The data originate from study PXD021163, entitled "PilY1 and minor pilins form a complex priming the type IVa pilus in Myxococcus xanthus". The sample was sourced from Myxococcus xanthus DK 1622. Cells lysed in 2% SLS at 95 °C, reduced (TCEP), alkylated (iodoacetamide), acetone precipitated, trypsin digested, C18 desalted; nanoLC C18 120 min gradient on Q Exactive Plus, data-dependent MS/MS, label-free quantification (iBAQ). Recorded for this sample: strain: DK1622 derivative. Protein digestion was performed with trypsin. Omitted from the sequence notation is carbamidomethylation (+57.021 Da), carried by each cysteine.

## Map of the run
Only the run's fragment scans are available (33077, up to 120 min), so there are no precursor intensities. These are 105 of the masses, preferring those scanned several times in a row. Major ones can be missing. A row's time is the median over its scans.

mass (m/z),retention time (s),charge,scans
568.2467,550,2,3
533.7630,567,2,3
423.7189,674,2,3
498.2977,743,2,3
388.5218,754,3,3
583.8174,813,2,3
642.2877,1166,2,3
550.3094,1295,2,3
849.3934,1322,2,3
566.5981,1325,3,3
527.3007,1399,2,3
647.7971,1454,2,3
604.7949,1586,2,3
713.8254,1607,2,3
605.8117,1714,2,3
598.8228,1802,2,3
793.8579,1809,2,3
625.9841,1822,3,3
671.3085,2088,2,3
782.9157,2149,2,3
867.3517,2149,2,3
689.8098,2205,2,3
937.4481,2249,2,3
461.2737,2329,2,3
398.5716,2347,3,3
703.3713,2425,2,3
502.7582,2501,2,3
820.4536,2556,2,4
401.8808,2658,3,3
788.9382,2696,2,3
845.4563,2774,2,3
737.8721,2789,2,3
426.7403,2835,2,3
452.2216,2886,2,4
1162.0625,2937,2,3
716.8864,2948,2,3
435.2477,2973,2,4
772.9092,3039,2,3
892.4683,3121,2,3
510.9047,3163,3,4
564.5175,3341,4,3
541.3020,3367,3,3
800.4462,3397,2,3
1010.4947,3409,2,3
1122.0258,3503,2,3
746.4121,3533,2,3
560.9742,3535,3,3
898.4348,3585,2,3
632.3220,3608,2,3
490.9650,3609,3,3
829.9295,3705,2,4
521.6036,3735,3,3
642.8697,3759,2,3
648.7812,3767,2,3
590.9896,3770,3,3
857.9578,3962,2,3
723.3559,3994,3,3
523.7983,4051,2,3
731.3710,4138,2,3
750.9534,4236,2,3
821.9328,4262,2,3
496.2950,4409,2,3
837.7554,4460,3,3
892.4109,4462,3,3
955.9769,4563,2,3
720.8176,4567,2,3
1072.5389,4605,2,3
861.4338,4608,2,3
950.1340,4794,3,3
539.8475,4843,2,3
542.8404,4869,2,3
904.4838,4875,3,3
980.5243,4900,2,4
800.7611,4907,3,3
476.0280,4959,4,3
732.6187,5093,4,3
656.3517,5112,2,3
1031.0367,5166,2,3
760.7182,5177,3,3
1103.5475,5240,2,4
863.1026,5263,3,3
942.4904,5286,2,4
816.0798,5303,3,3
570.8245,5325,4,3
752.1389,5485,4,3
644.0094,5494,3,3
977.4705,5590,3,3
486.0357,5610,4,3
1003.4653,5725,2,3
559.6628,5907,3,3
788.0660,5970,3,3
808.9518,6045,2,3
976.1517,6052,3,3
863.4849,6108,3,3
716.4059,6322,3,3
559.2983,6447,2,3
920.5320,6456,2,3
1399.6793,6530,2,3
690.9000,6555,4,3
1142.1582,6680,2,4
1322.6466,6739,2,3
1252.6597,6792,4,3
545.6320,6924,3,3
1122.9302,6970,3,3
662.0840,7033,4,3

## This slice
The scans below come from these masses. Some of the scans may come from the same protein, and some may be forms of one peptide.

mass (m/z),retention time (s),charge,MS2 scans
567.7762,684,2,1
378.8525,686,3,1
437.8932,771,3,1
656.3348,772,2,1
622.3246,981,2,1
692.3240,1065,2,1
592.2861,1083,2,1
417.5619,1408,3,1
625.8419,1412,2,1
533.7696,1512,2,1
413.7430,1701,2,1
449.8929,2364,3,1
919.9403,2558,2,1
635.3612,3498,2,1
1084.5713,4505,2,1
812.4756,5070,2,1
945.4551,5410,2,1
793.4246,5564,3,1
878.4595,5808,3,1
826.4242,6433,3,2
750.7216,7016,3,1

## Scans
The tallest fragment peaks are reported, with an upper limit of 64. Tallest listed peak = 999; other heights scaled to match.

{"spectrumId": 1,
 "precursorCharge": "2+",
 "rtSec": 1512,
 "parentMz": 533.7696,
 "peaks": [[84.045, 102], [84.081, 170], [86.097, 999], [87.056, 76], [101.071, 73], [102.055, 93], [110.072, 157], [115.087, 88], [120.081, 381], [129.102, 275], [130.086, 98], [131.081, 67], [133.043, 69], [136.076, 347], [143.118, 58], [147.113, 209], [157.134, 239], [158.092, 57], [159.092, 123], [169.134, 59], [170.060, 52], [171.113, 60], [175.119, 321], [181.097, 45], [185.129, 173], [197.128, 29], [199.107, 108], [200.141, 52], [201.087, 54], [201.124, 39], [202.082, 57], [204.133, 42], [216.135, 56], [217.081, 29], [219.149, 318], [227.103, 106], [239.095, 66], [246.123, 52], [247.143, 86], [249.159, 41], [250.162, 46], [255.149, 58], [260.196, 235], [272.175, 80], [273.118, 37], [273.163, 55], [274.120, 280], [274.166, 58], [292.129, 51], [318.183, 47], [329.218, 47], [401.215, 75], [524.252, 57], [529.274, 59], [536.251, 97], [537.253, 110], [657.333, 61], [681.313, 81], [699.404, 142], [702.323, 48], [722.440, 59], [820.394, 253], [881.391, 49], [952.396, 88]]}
Match: FVYQQPER
Conf.: 99%
From: Periplasmic chaperone PpiD (MXAN_2644, Q1D910)
Fragment ions:
- 84.045: imm E-H2O
- 101.071: imm Q
- 102.055: imm E
- 120.081: imm F
- 136.076: imm Y
- 158.092: y1-NH3
- 175.119: y1
- 219.149: a2
- 247.143: b2
- 401.215: y3
- 529.274: y4
- 657.333: y5
- 820.394: y6

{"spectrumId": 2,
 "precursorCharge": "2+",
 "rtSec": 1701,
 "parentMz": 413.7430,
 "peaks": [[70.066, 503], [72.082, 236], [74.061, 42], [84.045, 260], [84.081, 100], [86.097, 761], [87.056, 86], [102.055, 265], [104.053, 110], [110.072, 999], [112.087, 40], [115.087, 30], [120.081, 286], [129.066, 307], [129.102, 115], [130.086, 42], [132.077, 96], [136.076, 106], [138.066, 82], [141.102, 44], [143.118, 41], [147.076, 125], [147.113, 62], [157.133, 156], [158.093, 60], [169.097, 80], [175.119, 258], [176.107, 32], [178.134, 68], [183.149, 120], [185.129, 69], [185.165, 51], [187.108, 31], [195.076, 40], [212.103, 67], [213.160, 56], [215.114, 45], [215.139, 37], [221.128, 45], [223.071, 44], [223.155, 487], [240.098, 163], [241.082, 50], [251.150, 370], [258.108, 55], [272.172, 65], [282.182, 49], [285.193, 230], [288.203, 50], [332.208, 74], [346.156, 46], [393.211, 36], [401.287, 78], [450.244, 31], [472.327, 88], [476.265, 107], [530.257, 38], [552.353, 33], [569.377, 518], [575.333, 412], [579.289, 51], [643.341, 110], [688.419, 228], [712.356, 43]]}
Match: EQPALLR
Conf.: 99%
From: Periplasmic chaperone PpiD (MXAN_2644, Q1D910)
Fragment ions:
- 70.066: imm P
- 84.045: imm E-H2O
- 86.097: imm L/I
- 102.055: a1
- 112.087: imm R-NH3
- 158.093: y1-NH3
- 175.119: y1
- 240.098: b2-H2O
- 241.082: b2-NH3
- 258.108: b2
- 282.182: internal PAL
- 285.193: y5++
- 288.203: y2
- 401.287: y3
- 472.327: y4
- 552.353: y5-NH3
- 569.377: y5

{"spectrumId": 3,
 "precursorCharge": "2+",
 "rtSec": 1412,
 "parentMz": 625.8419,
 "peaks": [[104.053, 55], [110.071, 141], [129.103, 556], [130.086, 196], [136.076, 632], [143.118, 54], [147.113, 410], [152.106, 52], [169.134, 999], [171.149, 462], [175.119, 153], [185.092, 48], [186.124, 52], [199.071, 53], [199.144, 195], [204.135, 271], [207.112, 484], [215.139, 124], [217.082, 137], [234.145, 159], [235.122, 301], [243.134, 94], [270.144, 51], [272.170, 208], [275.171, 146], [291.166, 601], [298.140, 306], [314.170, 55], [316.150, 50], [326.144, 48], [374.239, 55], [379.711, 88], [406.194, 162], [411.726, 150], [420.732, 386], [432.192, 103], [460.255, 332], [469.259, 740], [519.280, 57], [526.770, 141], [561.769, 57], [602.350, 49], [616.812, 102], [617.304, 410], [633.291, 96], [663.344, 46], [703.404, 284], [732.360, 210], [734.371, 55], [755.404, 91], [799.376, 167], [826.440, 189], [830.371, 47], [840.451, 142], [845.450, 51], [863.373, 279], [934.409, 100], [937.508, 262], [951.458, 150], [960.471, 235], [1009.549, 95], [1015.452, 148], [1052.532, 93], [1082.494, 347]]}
Match: VVDPHTVEVAGK
Conf.: 99%
From: Glutathione reductase (gor, Q1D9Y5)
Fragment ions:
- 110.071: imm H
- 129.103: y1-H2O
- 130.086: y1-NH3
- 147.113: y1
- 171.149: a2
- 186.124: y2-H2O
- 199.144: b2
- 204.135: y2
- 275.171: y3
- 314.170: b3
- 374.239: y4
- 411.726: y8-H2O++
- 420.732: y8++
- 460.255: y9-H2O++
- 469.259: y9++
- 526.770: y10++
- 602.350: y6
- 663.344: internal PHTVEV
- 703.404: y7
- 840.451: y8
- 937.508: y9
- 1052.532: y10

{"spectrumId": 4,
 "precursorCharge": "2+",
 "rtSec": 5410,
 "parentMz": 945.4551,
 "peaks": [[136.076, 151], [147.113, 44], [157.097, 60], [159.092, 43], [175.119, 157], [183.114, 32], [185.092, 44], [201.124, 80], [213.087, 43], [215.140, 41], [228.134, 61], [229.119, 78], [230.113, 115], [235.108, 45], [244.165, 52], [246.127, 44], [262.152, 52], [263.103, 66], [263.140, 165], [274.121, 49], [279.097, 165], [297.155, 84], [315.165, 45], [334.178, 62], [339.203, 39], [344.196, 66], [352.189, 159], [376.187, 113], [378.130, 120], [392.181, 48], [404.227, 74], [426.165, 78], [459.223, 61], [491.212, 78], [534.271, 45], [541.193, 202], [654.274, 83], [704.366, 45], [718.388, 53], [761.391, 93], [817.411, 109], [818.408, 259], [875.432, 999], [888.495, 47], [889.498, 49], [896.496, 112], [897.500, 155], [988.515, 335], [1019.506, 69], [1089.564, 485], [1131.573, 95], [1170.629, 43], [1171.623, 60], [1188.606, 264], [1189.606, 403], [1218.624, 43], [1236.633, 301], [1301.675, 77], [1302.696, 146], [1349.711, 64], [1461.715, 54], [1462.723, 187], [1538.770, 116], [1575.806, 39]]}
Match: YDFDLFTIGGGSGGVAASR
Conf.: 99%
From: Glutathione reductase (gor, Q1D9Y5)
Fragment ions:
- 136.076: imm Y
- 157.097: internal GV
- 175.119: y1
- 201.124: internal DL-CO
- 215.140: internal TI
- 228.134: internal IGG
- 229.119: internal DL
- 230.113: internal AAS
- 235.108: internal DF-CO
- 262.152: y2
- 263.103: internal DF
- 279.097: b2
- 376.187: internal FDL
- 378.130: internal DFD
- 404.227: y4
- 426.165: b3
- 491.212: internal DFDL
- 541.193: b4
- 654.274: b5
- 704.366: y8
- 761.391: y9
- 818.408: y10
- 875.432: y11
- 988.515: y12
- 1089.564: y13
- 1218.624: y14-H2O
- 1236.633: y14
- 1349.711: y15

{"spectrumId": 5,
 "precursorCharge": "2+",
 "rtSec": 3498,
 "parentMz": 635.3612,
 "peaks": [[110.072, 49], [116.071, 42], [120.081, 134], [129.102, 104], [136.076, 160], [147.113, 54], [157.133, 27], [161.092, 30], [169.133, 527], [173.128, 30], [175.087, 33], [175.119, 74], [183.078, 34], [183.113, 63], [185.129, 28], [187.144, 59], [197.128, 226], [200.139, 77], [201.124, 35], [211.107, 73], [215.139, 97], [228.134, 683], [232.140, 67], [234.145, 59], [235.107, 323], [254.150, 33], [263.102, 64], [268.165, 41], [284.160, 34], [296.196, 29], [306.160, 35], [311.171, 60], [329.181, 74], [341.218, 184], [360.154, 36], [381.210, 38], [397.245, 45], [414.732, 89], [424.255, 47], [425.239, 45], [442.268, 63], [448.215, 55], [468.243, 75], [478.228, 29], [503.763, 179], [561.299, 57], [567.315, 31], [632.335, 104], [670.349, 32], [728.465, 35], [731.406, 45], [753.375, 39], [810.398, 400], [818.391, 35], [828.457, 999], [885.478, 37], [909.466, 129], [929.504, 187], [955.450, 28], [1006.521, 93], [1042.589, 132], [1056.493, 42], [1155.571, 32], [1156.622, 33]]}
Match: INLTPVAISEGR
Conf.: 99%
From: Glutathione reductase (gor, Q1D9Y5)
Fragment ions:
- 157.133: internal AI-CO
- 169.133: internal PV-CO
- 173.128: internal IS-CO
- 175.119: y1
- 183.113: internal IS-H2O
- 185.129: internal AI
- 187.144: internal LT-CO
- 197.128: internal PV
- 200.139: a2
- 201.124: internal IS
- 211.107: b2-NH3
- 215.139: internal LT
- 228.134: b2
- 232.140: y2
- 268.165: internal PVA
- 311.171: internal NLT-H2O
- 329.181: internal NLT
- 341.218: b3
- 414.732: y8++
- 424.255: b4-H2O
- 425.239: b4-NH3
- 442.268: b4
- 448.215: y4
- 561.299: y5
- 632.335: y6
- 731.406: y7
- 828.457: y8
- 929.504: y9
- 1042.589: y10
- 1156.622: y11

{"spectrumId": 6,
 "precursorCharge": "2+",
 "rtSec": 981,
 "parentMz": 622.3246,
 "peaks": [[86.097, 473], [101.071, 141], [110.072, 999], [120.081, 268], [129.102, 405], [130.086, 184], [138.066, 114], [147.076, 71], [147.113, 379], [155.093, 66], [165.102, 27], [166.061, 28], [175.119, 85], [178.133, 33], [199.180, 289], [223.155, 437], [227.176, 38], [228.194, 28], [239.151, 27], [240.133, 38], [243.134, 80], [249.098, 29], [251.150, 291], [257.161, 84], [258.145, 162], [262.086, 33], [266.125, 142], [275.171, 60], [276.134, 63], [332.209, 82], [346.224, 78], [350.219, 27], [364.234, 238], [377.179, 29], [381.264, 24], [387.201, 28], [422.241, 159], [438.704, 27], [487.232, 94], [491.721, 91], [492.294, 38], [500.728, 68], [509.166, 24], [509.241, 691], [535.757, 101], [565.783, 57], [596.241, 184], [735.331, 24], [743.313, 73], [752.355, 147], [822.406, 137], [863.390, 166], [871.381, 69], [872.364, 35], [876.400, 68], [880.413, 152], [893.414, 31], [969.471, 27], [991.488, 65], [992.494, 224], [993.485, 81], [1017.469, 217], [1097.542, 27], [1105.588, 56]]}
Match: LIHQNTDFQK
Conf.: 99%
From: Periplasmic chaperone PpiD (MXAN_2644, Q1D910)
Fragment ions:
- 86.097: imm L/I
- 101.071: imm Q
- 110.072: imm H
- 120.081: imm F
- 129.102: y1-H2O
- 130.086: y1-NH3
- 147.113: y1
- 199.180: a2
- 223.155: internal IH-CO
- 227.176: b2
- 251.150: internal IH
- 257.161: y2-H2O
- 258.145: y2-NH3
- 266.125: internal HQ
- 275.171: y2
- 276.134: internal FQ
- 346.224: b3-H2O
- 364.234: b3
- 422.241: y3
- 492.294: b4
- 500.728: y8-NH3++
- 509.241: y8++
- 565.783: y9++
- 735.331: y6-NH3
- 752.355: y6
- 822.406: b7
- 863.390: y7-NH3
- 880.413: y7
- 969.471: b8
- 1017.469: y8
- 1097.542: b9

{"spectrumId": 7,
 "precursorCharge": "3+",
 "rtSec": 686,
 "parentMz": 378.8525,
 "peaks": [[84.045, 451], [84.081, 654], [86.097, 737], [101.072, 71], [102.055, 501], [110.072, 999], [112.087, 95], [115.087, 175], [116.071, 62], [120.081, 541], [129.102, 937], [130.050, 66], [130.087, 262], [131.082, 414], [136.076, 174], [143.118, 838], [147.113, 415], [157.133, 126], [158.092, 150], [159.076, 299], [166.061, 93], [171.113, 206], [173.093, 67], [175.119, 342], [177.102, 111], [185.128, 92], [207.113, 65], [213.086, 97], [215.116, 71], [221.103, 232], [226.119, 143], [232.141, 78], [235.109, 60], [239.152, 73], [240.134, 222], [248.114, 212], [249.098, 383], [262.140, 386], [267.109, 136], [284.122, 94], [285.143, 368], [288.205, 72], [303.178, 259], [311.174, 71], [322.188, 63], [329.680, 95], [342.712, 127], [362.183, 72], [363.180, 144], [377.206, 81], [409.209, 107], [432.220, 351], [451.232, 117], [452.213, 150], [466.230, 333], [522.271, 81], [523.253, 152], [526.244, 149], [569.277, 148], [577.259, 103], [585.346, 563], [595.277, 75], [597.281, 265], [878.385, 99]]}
Match: QKPDAEGFDK
Conf.: 99%
From: Periplasmic chaperone PpiD (MXAN_2644, Q1D910)
Fragment ions:
- 84.045: imm E-H2O
- 84.081: imm K-NH3
- 101.072: a1
- 102.055: imm E
- 120.081: b2-H2O++
- 129.102: y1-H2O
- 130.087: y1-NH3
- 147.113: y1
- 226.119: b4-H2O++
- 239.152: b2-H2O
- 240.134: b2-NH3
- 262.140: y2
- 284.122: internal PDA
- 409.209: y3
- 451.232: b4-H2O
- 452.213: b4-NH3
- 466.230: y4
- 522.271: b5-H2O
- 523.253: b5-NH3
- 577.259: y5-H2O
- 595.277: y5
- 878.385: y8

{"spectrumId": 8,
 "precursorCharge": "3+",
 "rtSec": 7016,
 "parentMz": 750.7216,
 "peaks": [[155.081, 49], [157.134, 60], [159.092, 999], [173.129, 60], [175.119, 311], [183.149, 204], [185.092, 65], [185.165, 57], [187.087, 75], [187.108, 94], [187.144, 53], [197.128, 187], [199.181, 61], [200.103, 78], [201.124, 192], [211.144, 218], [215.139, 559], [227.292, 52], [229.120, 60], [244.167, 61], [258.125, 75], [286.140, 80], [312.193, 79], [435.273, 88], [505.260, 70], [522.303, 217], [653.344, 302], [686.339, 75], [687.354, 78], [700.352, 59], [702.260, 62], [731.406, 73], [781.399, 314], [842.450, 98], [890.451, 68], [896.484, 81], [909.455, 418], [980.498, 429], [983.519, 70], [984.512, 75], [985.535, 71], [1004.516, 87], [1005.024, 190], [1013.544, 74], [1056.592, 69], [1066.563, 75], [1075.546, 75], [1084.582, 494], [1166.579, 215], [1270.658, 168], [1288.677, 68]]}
Match: EIPLRDFAAAWAQQMSFLR
Conf.: 99%
From: Periplasmic chaperone PpiD (MXAN_2644, Q1D910)
Fragment ions:
- 159.092: imm W
- 175.119: y1
- 183.149: internal IP-CO
- 200.103: internal AQ
- 211.144: internal IP
- 215.139: a2
- 258.125: internal AW
- 312.193: a3
- 435.273: y3
- 522.303: y4
- 653.344: y5
- 781.399: y6
- 909.455: y7
- 980.498: y8
- 1004.516: y17++
- 1005.024: y17++ 13C
- 1013.544: b9
- 1056.592: a10
- 1066.563: b10-H2O
- 1084.582: b10
- 1166.579: y9
- 1270.658: b11

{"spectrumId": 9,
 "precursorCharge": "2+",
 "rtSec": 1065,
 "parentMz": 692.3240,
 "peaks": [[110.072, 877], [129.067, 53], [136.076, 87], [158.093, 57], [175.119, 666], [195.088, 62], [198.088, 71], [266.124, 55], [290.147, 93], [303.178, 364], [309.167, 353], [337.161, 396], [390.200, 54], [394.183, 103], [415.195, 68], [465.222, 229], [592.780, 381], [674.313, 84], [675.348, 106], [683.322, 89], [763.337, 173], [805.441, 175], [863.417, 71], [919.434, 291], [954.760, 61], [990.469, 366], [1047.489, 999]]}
Match: AGAHGAGVALCEDR
Conf.: 99%
From: Glutathione reductase (gor, Q1D9Y5)
Fragment ions:
- 110.072: imm H
- 129.067: b2
- 158.093: y1-NH3
- 175.119: y1
- 195.088: internal HG
- 266.124: internal GAH
- 290.147: y2
- 309.167: a4
- 337.161: b4
- 394.183: b5
- 465.222: b6
- 592.780: y11++
- 683.322: prec-H2O++
- 763.337: y6
- 805.441: b10
- 919.434: y8
- 990.469: y9
- 1047.489: y10

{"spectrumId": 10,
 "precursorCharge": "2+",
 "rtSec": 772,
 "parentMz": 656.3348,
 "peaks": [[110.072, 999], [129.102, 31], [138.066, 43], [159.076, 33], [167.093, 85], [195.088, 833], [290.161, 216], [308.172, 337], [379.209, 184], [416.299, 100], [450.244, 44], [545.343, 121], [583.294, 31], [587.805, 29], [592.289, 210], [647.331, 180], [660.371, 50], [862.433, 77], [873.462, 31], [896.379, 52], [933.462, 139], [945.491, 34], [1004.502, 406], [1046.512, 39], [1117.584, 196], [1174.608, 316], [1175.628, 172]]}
Match: HGIAASDDELRK
Conf.: 99%
From: Periplasmic chaperone PpiD (MXAN_2644, Q1D910)
Fragment ions:
- 110.072: imm H
- 129.102: y1-H2O
- 159.076: internal AS
- 167.093: a2
- 195.088: b2
- 290.161: b3-H2O
- 308.172: b3
- 379.209: b4
- 416.299: y3
- 450.244: b5
- 545.343: y4
- 583.294: b11++
- 587.805: y11++
- 647.331: prec-H2O++
- 660.371: y5
- 862.433: y7
- 896.379: b9
- 933.462: y8
- 1004.502: y9
- 1117.584: y10
- 1174.608: y11

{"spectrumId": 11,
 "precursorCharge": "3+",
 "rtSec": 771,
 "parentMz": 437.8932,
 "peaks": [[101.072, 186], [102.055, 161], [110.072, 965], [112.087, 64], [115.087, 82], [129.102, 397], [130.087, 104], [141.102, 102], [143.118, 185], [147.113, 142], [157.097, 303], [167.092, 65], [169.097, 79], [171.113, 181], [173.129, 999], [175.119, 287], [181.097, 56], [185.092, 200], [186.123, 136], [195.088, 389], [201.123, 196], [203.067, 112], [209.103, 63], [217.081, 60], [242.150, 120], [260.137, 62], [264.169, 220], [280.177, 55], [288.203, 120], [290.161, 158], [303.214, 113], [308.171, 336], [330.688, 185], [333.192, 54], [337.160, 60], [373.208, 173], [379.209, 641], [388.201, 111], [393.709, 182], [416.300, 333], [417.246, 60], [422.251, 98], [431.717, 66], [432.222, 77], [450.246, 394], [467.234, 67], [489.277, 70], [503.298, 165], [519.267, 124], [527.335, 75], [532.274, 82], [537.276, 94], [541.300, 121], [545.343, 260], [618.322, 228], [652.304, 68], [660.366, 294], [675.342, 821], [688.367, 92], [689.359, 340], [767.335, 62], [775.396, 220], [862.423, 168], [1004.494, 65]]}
Same neutral mass as scan 10, at another charge and at about the same time. Recurring here: that scan's b3, b4, b5, y3, y4, y5, y7 and y9.
Match: HGIAASDDELRK
Conf.: 99%
From: Periplasmic chaperone PpiD (MXAN_2644, Q1D910)
Fragment ions:
- 102.055: imm E
- 110.072: imm H
- 112.087: imm R-NH3
- 129.102: y1-H2O
- 130.087: y1-NH3
- 143.118: internal GI-CO
- 147.113: y1
- 167.092: a2
- 171.113: internal GI
- 195.088: b2
- 203.067: internal SD
- 242.150: internal GIA
- 260.137: b6-H2O++
- 264.169: y4-H2O++
- 280.177: a3
- 290.161: b3-H2O
- 303.214: y2
- 308.171: b3
- 330.688: y5++
- 379.209: b4
- 388.201: y6++
- 416.300: y3
- 422.251: a5
- 431.717: y7++
- 432.222: prec-NH3+++
- 450.246: b5
- 467.234: y8++
- 519.267: b6-H2O
- 527.335: y4-H2O
- 537.276: b6
- 545.343: y4
- 652.304: b7
- 660.366: y5
- 767.335: b8
- 775.396: y6
- 862.423: y7
- 1004.494: y9

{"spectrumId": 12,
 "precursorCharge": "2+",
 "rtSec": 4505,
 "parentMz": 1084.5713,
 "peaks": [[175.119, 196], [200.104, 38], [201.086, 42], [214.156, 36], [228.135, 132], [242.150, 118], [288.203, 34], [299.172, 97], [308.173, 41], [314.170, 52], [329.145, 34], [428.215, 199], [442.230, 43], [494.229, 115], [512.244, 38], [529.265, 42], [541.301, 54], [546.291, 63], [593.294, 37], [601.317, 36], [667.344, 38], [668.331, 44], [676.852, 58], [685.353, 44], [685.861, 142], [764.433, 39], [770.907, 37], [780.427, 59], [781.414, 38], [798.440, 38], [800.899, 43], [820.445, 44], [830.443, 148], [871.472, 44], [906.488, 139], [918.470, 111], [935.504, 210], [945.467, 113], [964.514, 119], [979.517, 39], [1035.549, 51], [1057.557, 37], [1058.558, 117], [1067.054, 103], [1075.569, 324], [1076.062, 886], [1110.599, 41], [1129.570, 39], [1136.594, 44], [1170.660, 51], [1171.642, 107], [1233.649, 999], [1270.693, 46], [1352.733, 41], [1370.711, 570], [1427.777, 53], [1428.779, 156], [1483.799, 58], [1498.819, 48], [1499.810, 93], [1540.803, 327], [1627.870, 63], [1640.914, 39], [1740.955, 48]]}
Match: QLDATVGIHPTAAEEFVTLR
Conf.: 99%
From: Glutathione reductase (gor, Q1D9Y5)
Fragment ions:
- 175.119: y1
- 201.086: internal AE
- 214.156: a2
- 242.150: b2
- 288.203: y2
- 308.173: internal GIH
- 428.215: b4
- 512.244: b5-NH3
- 529.265: b5
- 667.344: b7-H2O
- 668.331: b7-NH3
- 676.852: y12-H2O++
- 685.353: b7
- 685.861: y12++
- 764.433: y6
- 770.907: y14++
- 780.427: b8-H2O
- 781.414: b8-NH3
- 798.440: b8
- 820.445: y15++
- 906.488: y17++
- 918.470: b9-NH3
- 935.504: b9
- 964.514: y8
- 1035.549: y9
- 1075.569: prec-H2O++
- 1076.062: prec-NH3++
- 1136.594: y10
- 1233.649: y11
- 1370.711: y12
- 1483.799: y13
- 1540.803: y14
- 1740.955: y16

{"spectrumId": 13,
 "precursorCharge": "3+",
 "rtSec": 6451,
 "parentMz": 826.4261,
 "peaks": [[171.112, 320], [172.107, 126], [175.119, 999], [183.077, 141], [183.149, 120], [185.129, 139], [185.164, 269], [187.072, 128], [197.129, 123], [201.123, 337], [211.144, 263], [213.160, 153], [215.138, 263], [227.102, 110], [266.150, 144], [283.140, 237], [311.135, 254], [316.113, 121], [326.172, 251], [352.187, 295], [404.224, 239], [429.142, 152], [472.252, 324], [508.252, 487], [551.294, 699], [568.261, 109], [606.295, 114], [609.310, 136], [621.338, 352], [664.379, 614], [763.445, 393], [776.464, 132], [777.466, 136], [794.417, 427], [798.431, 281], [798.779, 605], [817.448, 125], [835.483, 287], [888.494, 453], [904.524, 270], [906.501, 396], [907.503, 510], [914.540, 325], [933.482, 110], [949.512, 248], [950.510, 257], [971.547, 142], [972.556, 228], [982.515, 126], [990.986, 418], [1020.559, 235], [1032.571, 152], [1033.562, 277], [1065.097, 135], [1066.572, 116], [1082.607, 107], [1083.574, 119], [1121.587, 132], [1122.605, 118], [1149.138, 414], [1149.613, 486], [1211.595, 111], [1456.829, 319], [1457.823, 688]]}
Match: AEGGVSLLTGGGETVEADAVLFATGR
Conf.: 90%
From: Glutathione reductase (gor, Q1D9Y5)
Fragment ions:
- 175.119: y1
- 183.077: b2-H2O
- 316.113: internal EAD
- 404.224: y4
- 551.294: y5
- 664.379: y6
- 763.445: y7
- 817.448: y8-NH3
- 949.512: y9
- 950.510: y9 13C
- 1020.559: y10
- 1211.595: b14-H2O

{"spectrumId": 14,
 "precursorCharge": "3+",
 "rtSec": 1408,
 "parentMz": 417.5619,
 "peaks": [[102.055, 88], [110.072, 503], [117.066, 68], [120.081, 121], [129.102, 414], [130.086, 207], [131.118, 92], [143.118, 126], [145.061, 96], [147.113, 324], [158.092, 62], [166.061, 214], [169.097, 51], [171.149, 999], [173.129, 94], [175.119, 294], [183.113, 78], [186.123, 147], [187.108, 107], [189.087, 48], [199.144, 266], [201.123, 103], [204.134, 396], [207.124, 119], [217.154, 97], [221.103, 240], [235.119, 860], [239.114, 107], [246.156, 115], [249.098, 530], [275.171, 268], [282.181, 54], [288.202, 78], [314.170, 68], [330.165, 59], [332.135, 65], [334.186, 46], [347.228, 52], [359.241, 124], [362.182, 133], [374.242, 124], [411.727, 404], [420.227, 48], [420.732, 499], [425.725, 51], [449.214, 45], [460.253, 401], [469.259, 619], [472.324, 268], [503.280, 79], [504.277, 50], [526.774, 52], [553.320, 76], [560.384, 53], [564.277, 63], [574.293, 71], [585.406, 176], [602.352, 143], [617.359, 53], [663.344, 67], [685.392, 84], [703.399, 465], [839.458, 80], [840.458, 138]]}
The same neutral mass as scan 3, in a different charge state and at about the same time. Recurring here: scan 3's y3, y4, y6, y7, y8, y8++, y9++ and y10++.
Match: VVDPHTVEVAGK
Conf.: 99%
From: Glutathione reductase (gor, Q1D9Y5)
Fragment ions:
- 102.055: imm E
- 110.072: imm H
- 129.102: y1-H2O
- 130.086: y1-NH3
- 147.113: y1
- 171.149: a2
- 173.129: internal TV-CO
- 183.113: internal TV-H2O
- 186.123: y2-H2O
- 187.108: y2-NH3
- 199.144: b2
- 201.123: internal TV
- 204.134: y2
- 207.124: internal PH-CO
- 221.103: internal HT-H2O
- 235.119: internal PH
- 239.114: internal HT
- 275.171: y3
- 314.170: b3
- 330.165: internal TVE
- 374.242: y4
- 411.727: y8-H2O++
- 420.732: y8++
- 449.214: internal VDPH
- 460.253: y9-H2O++
- 469.259: y9++
- 503.280: y5
- 526.774: y10++
- 564.277: internal PHTVE
- 602.352: y6
- 663.344: internal PHTVEV
- 685.392: y7-H2O
- 703.399: y7
- 840.458: y8

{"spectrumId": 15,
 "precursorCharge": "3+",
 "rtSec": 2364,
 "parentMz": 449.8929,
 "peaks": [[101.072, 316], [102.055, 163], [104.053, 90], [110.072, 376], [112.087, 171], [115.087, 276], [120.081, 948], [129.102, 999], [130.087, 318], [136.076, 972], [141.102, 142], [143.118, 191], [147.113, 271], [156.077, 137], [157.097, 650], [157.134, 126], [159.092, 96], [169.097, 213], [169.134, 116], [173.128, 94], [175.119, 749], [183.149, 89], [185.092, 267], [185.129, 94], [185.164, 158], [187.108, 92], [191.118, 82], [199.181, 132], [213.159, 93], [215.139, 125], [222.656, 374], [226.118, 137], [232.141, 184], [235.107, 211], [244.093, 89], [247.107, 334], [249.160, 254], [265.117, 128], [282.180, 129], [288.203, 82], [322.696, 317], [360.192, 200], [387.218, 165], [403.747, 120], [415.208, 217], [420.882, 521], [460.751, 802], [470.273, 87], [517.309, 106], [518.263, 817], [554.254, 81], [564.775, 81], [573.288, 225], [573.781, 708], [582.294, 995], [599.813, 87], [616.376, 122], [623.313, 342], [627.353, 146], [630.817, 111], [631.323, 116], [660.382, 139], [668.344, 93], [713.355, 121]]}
Match: SPQDFEAELRR
Conf.: 99%
From: Periplasmic chaperone PpiD (MXAN_2644, Q1D910)
Fragment ions:
- 101.072: imm Q
- 102.055: imm E
- 112.087: imm R-NH3
- 120.081: imm F
- 157.097: a2
- 175.119: y1
- 185.092: b2
- 222.656: y3++
- 226.118: internal PQ
- 244.093: internal QD
- 322.696: y5++
- 387.218: y6++
- 420.882: y10+++
- 460.751: y7++
- 470.273: internal AELR
- 518.263: y8++
- 573.288: y9-H2O++
- 573.781: y9-NH3++
- 582.294: y9++
- 627.353: y5-NH3
- 630.817: y10++
- 631.323: y10++ 13C

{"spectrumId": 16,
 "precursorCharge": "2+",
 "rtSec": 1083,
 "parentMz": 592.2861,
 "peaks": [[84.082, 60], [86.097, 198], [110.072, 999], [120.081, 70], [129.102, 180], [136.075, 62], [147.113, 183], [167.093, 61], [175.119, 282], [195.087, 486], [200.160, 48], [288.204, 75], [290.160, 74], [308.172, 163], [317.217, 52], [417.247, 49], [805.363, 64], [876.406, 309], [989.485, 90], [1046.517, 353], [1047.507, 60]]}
Relative to scan 10, this peptide measures about 128.10 Da lighter. Shared peaks include that scan's b2 and b3. Shifted by that mass: scan 10's y3 to 288.204 (y2 here), y4 to 417.247 (y3 here), y8 to 805.363 (y7 here), y9 to 876.406 (y8 here), y10 to 989.485 (y9 here).
Match: HGIAASDDELR
Conf.: 99%
From: Periplasmic chaperone PpiD (MXAN_2644, Q1D910)
Fragment ions:
- 86.097: imm L/I
- 110.072: imm H
- 167.093: a2
- 175.119: y1
- 195.087: b2
- 288.204: y2
- 290.160: b3-H2O
- 308.172: b3
- 417.247: y3
- 805.363: y7
- 876.406: y8
- 989.485: y9
- 1046.517: y10

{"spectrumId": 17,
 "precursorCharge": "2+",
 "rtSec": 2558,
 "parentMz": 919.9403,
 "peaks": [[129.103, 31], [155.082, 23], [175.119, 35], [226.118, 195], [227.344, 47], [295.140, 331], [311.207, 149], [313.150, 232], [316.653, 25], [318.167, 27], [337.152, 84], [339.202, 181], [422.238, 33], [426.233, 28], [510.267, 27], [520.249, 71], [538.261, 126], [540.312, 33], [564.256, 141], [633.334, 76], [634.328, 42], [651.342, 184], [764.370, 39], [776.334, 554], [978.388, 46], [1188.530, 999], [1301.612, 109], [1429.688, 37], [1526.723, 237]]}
Match: PSQPGAIPLSDPDTCQR
Conf.: 99%
From: Methyltransferase, UbiE/COQ5 family (MXAN_3033, Q1D7Y1)
Fragment ions:
- 155.082: internal PG
- 175.119: y1
- 226.118: internal QP
- 295.140: b3-H2O
- 313.150: b3
- 339.202: internal PGAI
- 510.267: a6
- 520.249: b6-H2O
- 538.261: b6
- 564.256: y4
- 633.334: b7-H2O
- 651.342: b7
- 776.334: y6
- 978.388: y8
- 1188.530: y10
- 1301.612: y11
- 1526.723: y14

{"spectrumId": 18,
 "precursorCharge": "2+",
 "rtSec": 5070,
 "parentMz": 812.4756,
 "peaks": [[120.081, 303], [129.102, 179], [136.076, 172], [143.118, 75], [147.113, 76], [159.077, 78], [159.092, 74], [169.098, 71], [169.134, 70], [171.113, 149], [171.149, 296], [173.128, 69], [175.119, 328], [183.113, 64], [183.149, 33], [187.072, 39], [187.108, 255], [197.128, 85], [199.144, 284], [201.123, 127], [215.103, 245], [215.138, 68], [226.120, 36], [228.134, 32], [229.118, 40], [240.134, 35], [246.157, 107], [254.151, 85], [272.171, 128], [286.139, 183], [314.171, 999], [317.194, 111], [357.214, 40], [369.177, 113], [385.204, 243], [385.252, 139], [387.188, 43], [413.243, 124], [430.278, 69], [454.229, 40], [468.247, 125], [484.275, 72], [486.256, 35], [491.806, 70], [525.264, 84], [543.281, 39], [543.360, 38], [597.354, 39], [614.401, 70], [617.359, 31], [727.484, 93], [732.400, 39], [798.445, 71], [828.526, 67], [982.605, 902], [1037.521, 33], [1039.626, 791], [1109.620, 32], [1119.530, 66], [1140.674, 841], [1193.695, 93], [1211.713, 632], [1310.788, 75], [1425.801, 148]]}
Match: VVDVATGPGTLALLAAR
Conf.: 99%
From: Methyltransferase, UbiE/COQ5 family (MXAN_3033, Q1D7Y1)
Fragment ions:
- 143.118: internal VA-CO
- 159.077: internal TG
- 171.113: internal VA
- 171.149: a2
- 175.119: y1
- 187.108: internal VD-CO
- 197.128: internal TL-H2O
- 199.144: b2
- 215.103: internal VD
- 215.138: internal TL
- 246.157: y2
- 286.139: internal DVA
- 314.171: b3
- 317.194: y3
- 387.188: internal DVAT
- 413.243: b4
- 430.278: y4
- 484.275: b5
- 491.806: y10++
- 543.360: y5
- 597.354: y13-H2O++
- 614.401: y6
- 727.484: y7
- 828.526: y8
- 982.605: y10
- 1039.626: y11
- 1140.674: y12
- 1193.695: y13-H2O
- 1211.713: y13
- 1310.788: y14
- 1425.801: y15

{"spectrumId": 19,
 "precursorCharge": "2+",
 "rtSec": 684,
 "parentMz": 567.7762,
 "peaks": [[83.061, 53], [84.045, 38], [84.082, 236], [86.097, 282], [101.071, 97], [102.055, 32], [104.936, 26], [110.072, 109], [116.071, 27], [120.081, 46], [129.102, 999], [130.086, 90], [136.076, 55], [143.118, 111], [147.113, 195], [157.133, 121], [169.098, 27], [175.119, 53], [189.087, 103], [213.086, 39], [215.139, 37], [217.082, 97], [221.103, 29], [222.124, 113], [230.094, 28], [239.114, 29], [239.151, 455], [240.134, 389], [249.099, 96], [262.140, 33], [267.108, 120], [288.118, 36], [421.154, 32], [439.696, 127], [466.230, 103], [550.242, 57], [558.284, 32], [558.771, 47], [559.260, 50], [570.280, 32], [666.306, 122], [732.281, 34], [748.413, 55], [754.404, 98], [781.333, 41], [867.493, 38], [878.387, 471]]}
The same neutral mass as scan 7, at another charge and at about the same time. Shared peaks include that scan's y1, y2, y4 and y8.
Match: QKPDAEGFDK
Conf.: 99%
From: Periplasmic chaperone PpiD (MXAN_2644, Q1D910)
Fragment ions:
- 84.045: imm E-H2O
- 84.082: imm K-NH3
- 101.071: a1
- 102.055: imm E
- 120.081: imm F
- 129.102: y1-H2O
- 130.086: y1-NH3
- 147.113: y1
- 213.086: internal PD
- 239.151: b2-H2O
- 240.134: b2-NH3
- 262.140: y2
- 439.696: y8++
- 466.230: y4
- 558.771: prec-H2O++
- 559.260: prec-NH3++
- 666.306: y6
- 781.333: y7
- 878.387: y8

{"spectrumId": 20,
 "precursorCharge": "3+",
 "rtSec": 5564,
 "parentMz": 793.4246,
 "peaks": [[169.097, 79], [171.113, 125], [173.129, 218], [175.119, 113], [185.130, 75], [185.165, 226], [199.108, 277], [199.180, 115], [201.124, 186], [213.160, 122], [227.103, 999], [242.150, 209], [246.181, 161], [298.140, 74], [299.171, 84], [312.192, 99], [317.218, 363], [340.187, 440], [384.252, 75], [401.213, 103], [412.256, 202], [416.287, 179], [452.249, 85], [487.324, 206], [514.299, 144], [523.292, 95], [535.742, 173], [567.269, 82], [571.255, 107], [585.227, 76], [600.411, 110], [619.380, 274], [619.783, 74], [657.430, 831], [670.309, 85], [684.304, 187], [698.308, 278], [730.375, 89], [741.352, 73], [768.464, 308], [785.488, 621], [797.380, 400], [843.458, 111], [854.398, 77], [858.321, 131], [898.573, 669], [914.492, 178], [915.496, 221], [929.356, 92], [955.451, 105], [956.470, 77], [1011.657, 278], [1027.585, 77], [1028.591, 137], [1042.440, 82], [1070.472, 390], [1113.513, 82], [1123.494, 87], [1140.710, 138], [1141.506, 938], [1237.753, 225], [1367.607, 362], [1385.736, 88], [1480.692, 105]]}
Match: VLGCHMVGTDAPEIIQGLAVAVK
Conf.: 99%
From: Glutathione reductase (gor, Q1D9Y5)
Fragment ions:
- 169.097: internal AP
- 171.113: internal LG
- 185.130: internal LA
- 185.165: a2
- 199.108: internal PE-CO
- 213.160: b2
- 227.103: internal PE
- 242.150: internal IQ
- 246.181: y2
- 298.140: internal APE
- 299.171: internal IQG
- 317.218: y3
- 340.187: internal PEI
- 412.256: internal IIQG
- 416.287: y4
- 487.324: y5
- 535.742: b10++
- 567.269: b5
- 571.255: b11++
- 600.411: y6
- 619.380: y12++
- 619.783: b12++
- 657.430: y7
- 684.304: b13++
- 698.308: b6
- 768.464: y8-NH3
- 785.488: y8
- 797.380: b7
- 854.398: b8
- 898.573: y9
- 955.451: b9
- 1011.657: y10
- 1070.472: b10
- 1113.513: a11
- 1123.494: b11-H2O
- 1140.710: y11
- 1141.506: b11
- 1237.753: y12
- 1367.607: b13
- 1480.692: b14

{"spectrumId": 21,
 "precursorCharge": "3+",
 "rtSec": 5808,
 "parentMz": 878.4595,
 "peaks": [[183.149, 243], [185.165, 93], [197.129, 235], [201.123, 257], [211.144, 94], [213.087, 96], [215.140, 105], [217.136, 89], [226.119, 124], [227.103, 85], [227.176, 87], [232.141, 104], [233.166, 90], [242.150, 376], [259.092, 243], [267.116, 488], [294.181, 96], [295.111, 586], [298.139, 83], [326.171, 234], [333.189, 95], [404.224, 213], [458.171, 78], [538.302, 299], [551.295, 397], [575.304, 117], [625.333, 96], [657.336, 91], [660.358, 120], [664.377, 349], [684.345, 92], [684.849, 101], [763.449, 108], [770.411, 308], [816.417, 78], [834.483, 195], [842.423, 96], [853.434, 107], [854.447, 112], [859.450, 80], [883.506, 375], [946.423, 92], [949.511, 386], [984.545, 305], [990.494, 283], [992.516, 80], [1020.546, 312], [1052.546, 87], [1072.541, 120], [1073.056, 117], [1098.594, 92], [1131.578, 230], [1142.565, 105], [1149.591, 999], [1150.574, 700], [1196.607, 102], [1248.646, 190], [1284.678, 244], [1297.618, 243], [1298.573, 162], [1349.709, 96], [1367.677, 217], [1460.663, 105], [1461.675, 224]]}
Compared with scan 13, this peptide measures about 156.10 Da heavier. The peaks in common include scan 13's y4, y5, y6, y7, y9 and y10.
Match: RAEGGVSLLTGGGETVEADAVLFATGR
Conf.: 99%
From: Glutathione reductase (gor, Q1D9Y5)
Fragment ions:
- 197.129: internal LT-H2O
- 201.123: internal SL
- 215.140: internal LT
- 227.176: internal LL
- 232.141: y2
- 333.189: y3
- 404.224: y4
- 551.295: y5
- 575.304: y11++
- 657.336: b7
- 664.377: y6
- 684.345: b15-H2O++
- 684.849: b15-NH3++
- 763.449: y7
- 770.411: b8
- 816.417: y17-H2O++
- 834.483: y8
- 883.506: b9
- 949.511: y9
- 984.545: b10
- 1020.546: y10
- 1073.056: y22-H2O++
- 1098.594: b12
- 1131.578: y11-H2O
- 1142.565: b24-NH3++
- 1149.591: y11
- 1248.646: y12
- 1284.678: b14
- 1349.709: y13
- 1367.677: b15-H2O

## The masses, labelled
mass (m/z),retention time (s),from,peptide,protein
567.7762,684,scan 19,QKPDAEGFDK,Periplasmic chaperone PpiD (Q1D910)
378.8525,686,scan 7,QKPDAEGFDK,Periplasmic chaperone PpiD (Q1D910)
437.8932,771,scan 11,HGIAASDDELRK,Periplasmic chaperone PpiD (Q1D910)
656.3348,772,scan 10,HGIAASDDELRK,Periplasmic chaperone PpiD (Q1D910)
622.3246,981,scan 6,LIHQNTDFQK,Periplasmic chaperone PpiD (Q1D910)
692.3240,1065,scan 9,AGAHGAGVALCEDR,gor
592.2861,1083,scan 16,HGIAASDDELR,Periplasmic chaperone PpiD (Q1D910)
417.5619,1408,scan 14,VVDPHTVEVAGK,gor
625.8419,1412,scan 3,VVDPHTVEVAGK,gor
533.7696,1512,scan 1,FVYQQPER,Periplasmic chaperone PpiD (Q1D910)
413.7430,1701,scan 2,EQPALLR,Periplasmic chaperone PpiD (Q1D910)
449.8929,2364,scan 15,SPQDFEAELRR,Periplasmic chaperone PpiD (Q1D910)
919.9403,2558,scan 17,PSQPGAIPLSDPDTCQR,"Methyltransferase, UbiE/COQ5 family (Q1D7Y1)"
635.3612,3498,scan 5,INLTPVAISEGR,gor
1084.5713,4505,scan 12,QLDATVGIHPTAAEEFVTLR,gor
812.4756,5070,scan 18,VVDVATGPGTLALLAAR,"Methyltransferase, UbiE/COQ5 family (Q1D7Y1)"
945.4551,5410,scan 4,YDFDLFTIGGGSGGVAASR,gor
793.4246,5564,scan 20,VLGCHMVGTDAPEIIQGLAVAVK,gor
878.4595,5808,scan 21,RAEGGVSLLTGGGETVEADAVLFATGR,gor
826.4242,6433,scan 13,AEGGVSLLTGGGETVEADAVLFATGR,gor
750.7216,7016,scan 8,EIPLRDFAAAWAQQMSFLR,Periplasmic chaperone PpiD (Q1D910)

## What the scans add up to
- Scans 1, 2, 6, 7, 8, 10, 11, 15, 16 and 19: 8 peptides of Periplasmic chaperone PpiD (MXAN_2644, Q1D910). These scans cover residues 55-73, 110-131, 151-161, 238-245, 401-407 and 470-479 of its 524 residues.
- Scans 3, 4, 5, 9, 12, 13, 14, 20 and 21: 8 peptides of Glutathione reductase (gor, Q1D9Y5). These scans cover residues 4-22, 24-37, 117-128, 238-264, 309-320, 400-422 and 429-448 of its 472 residues.
- Scans 17 and 18: 2 peptides of Methyltransferase, UbiE/COQ5 family (MXAN_3033, Q1D7Y1). These scans cover residues 47-63 and 170-186 of its 269 residues.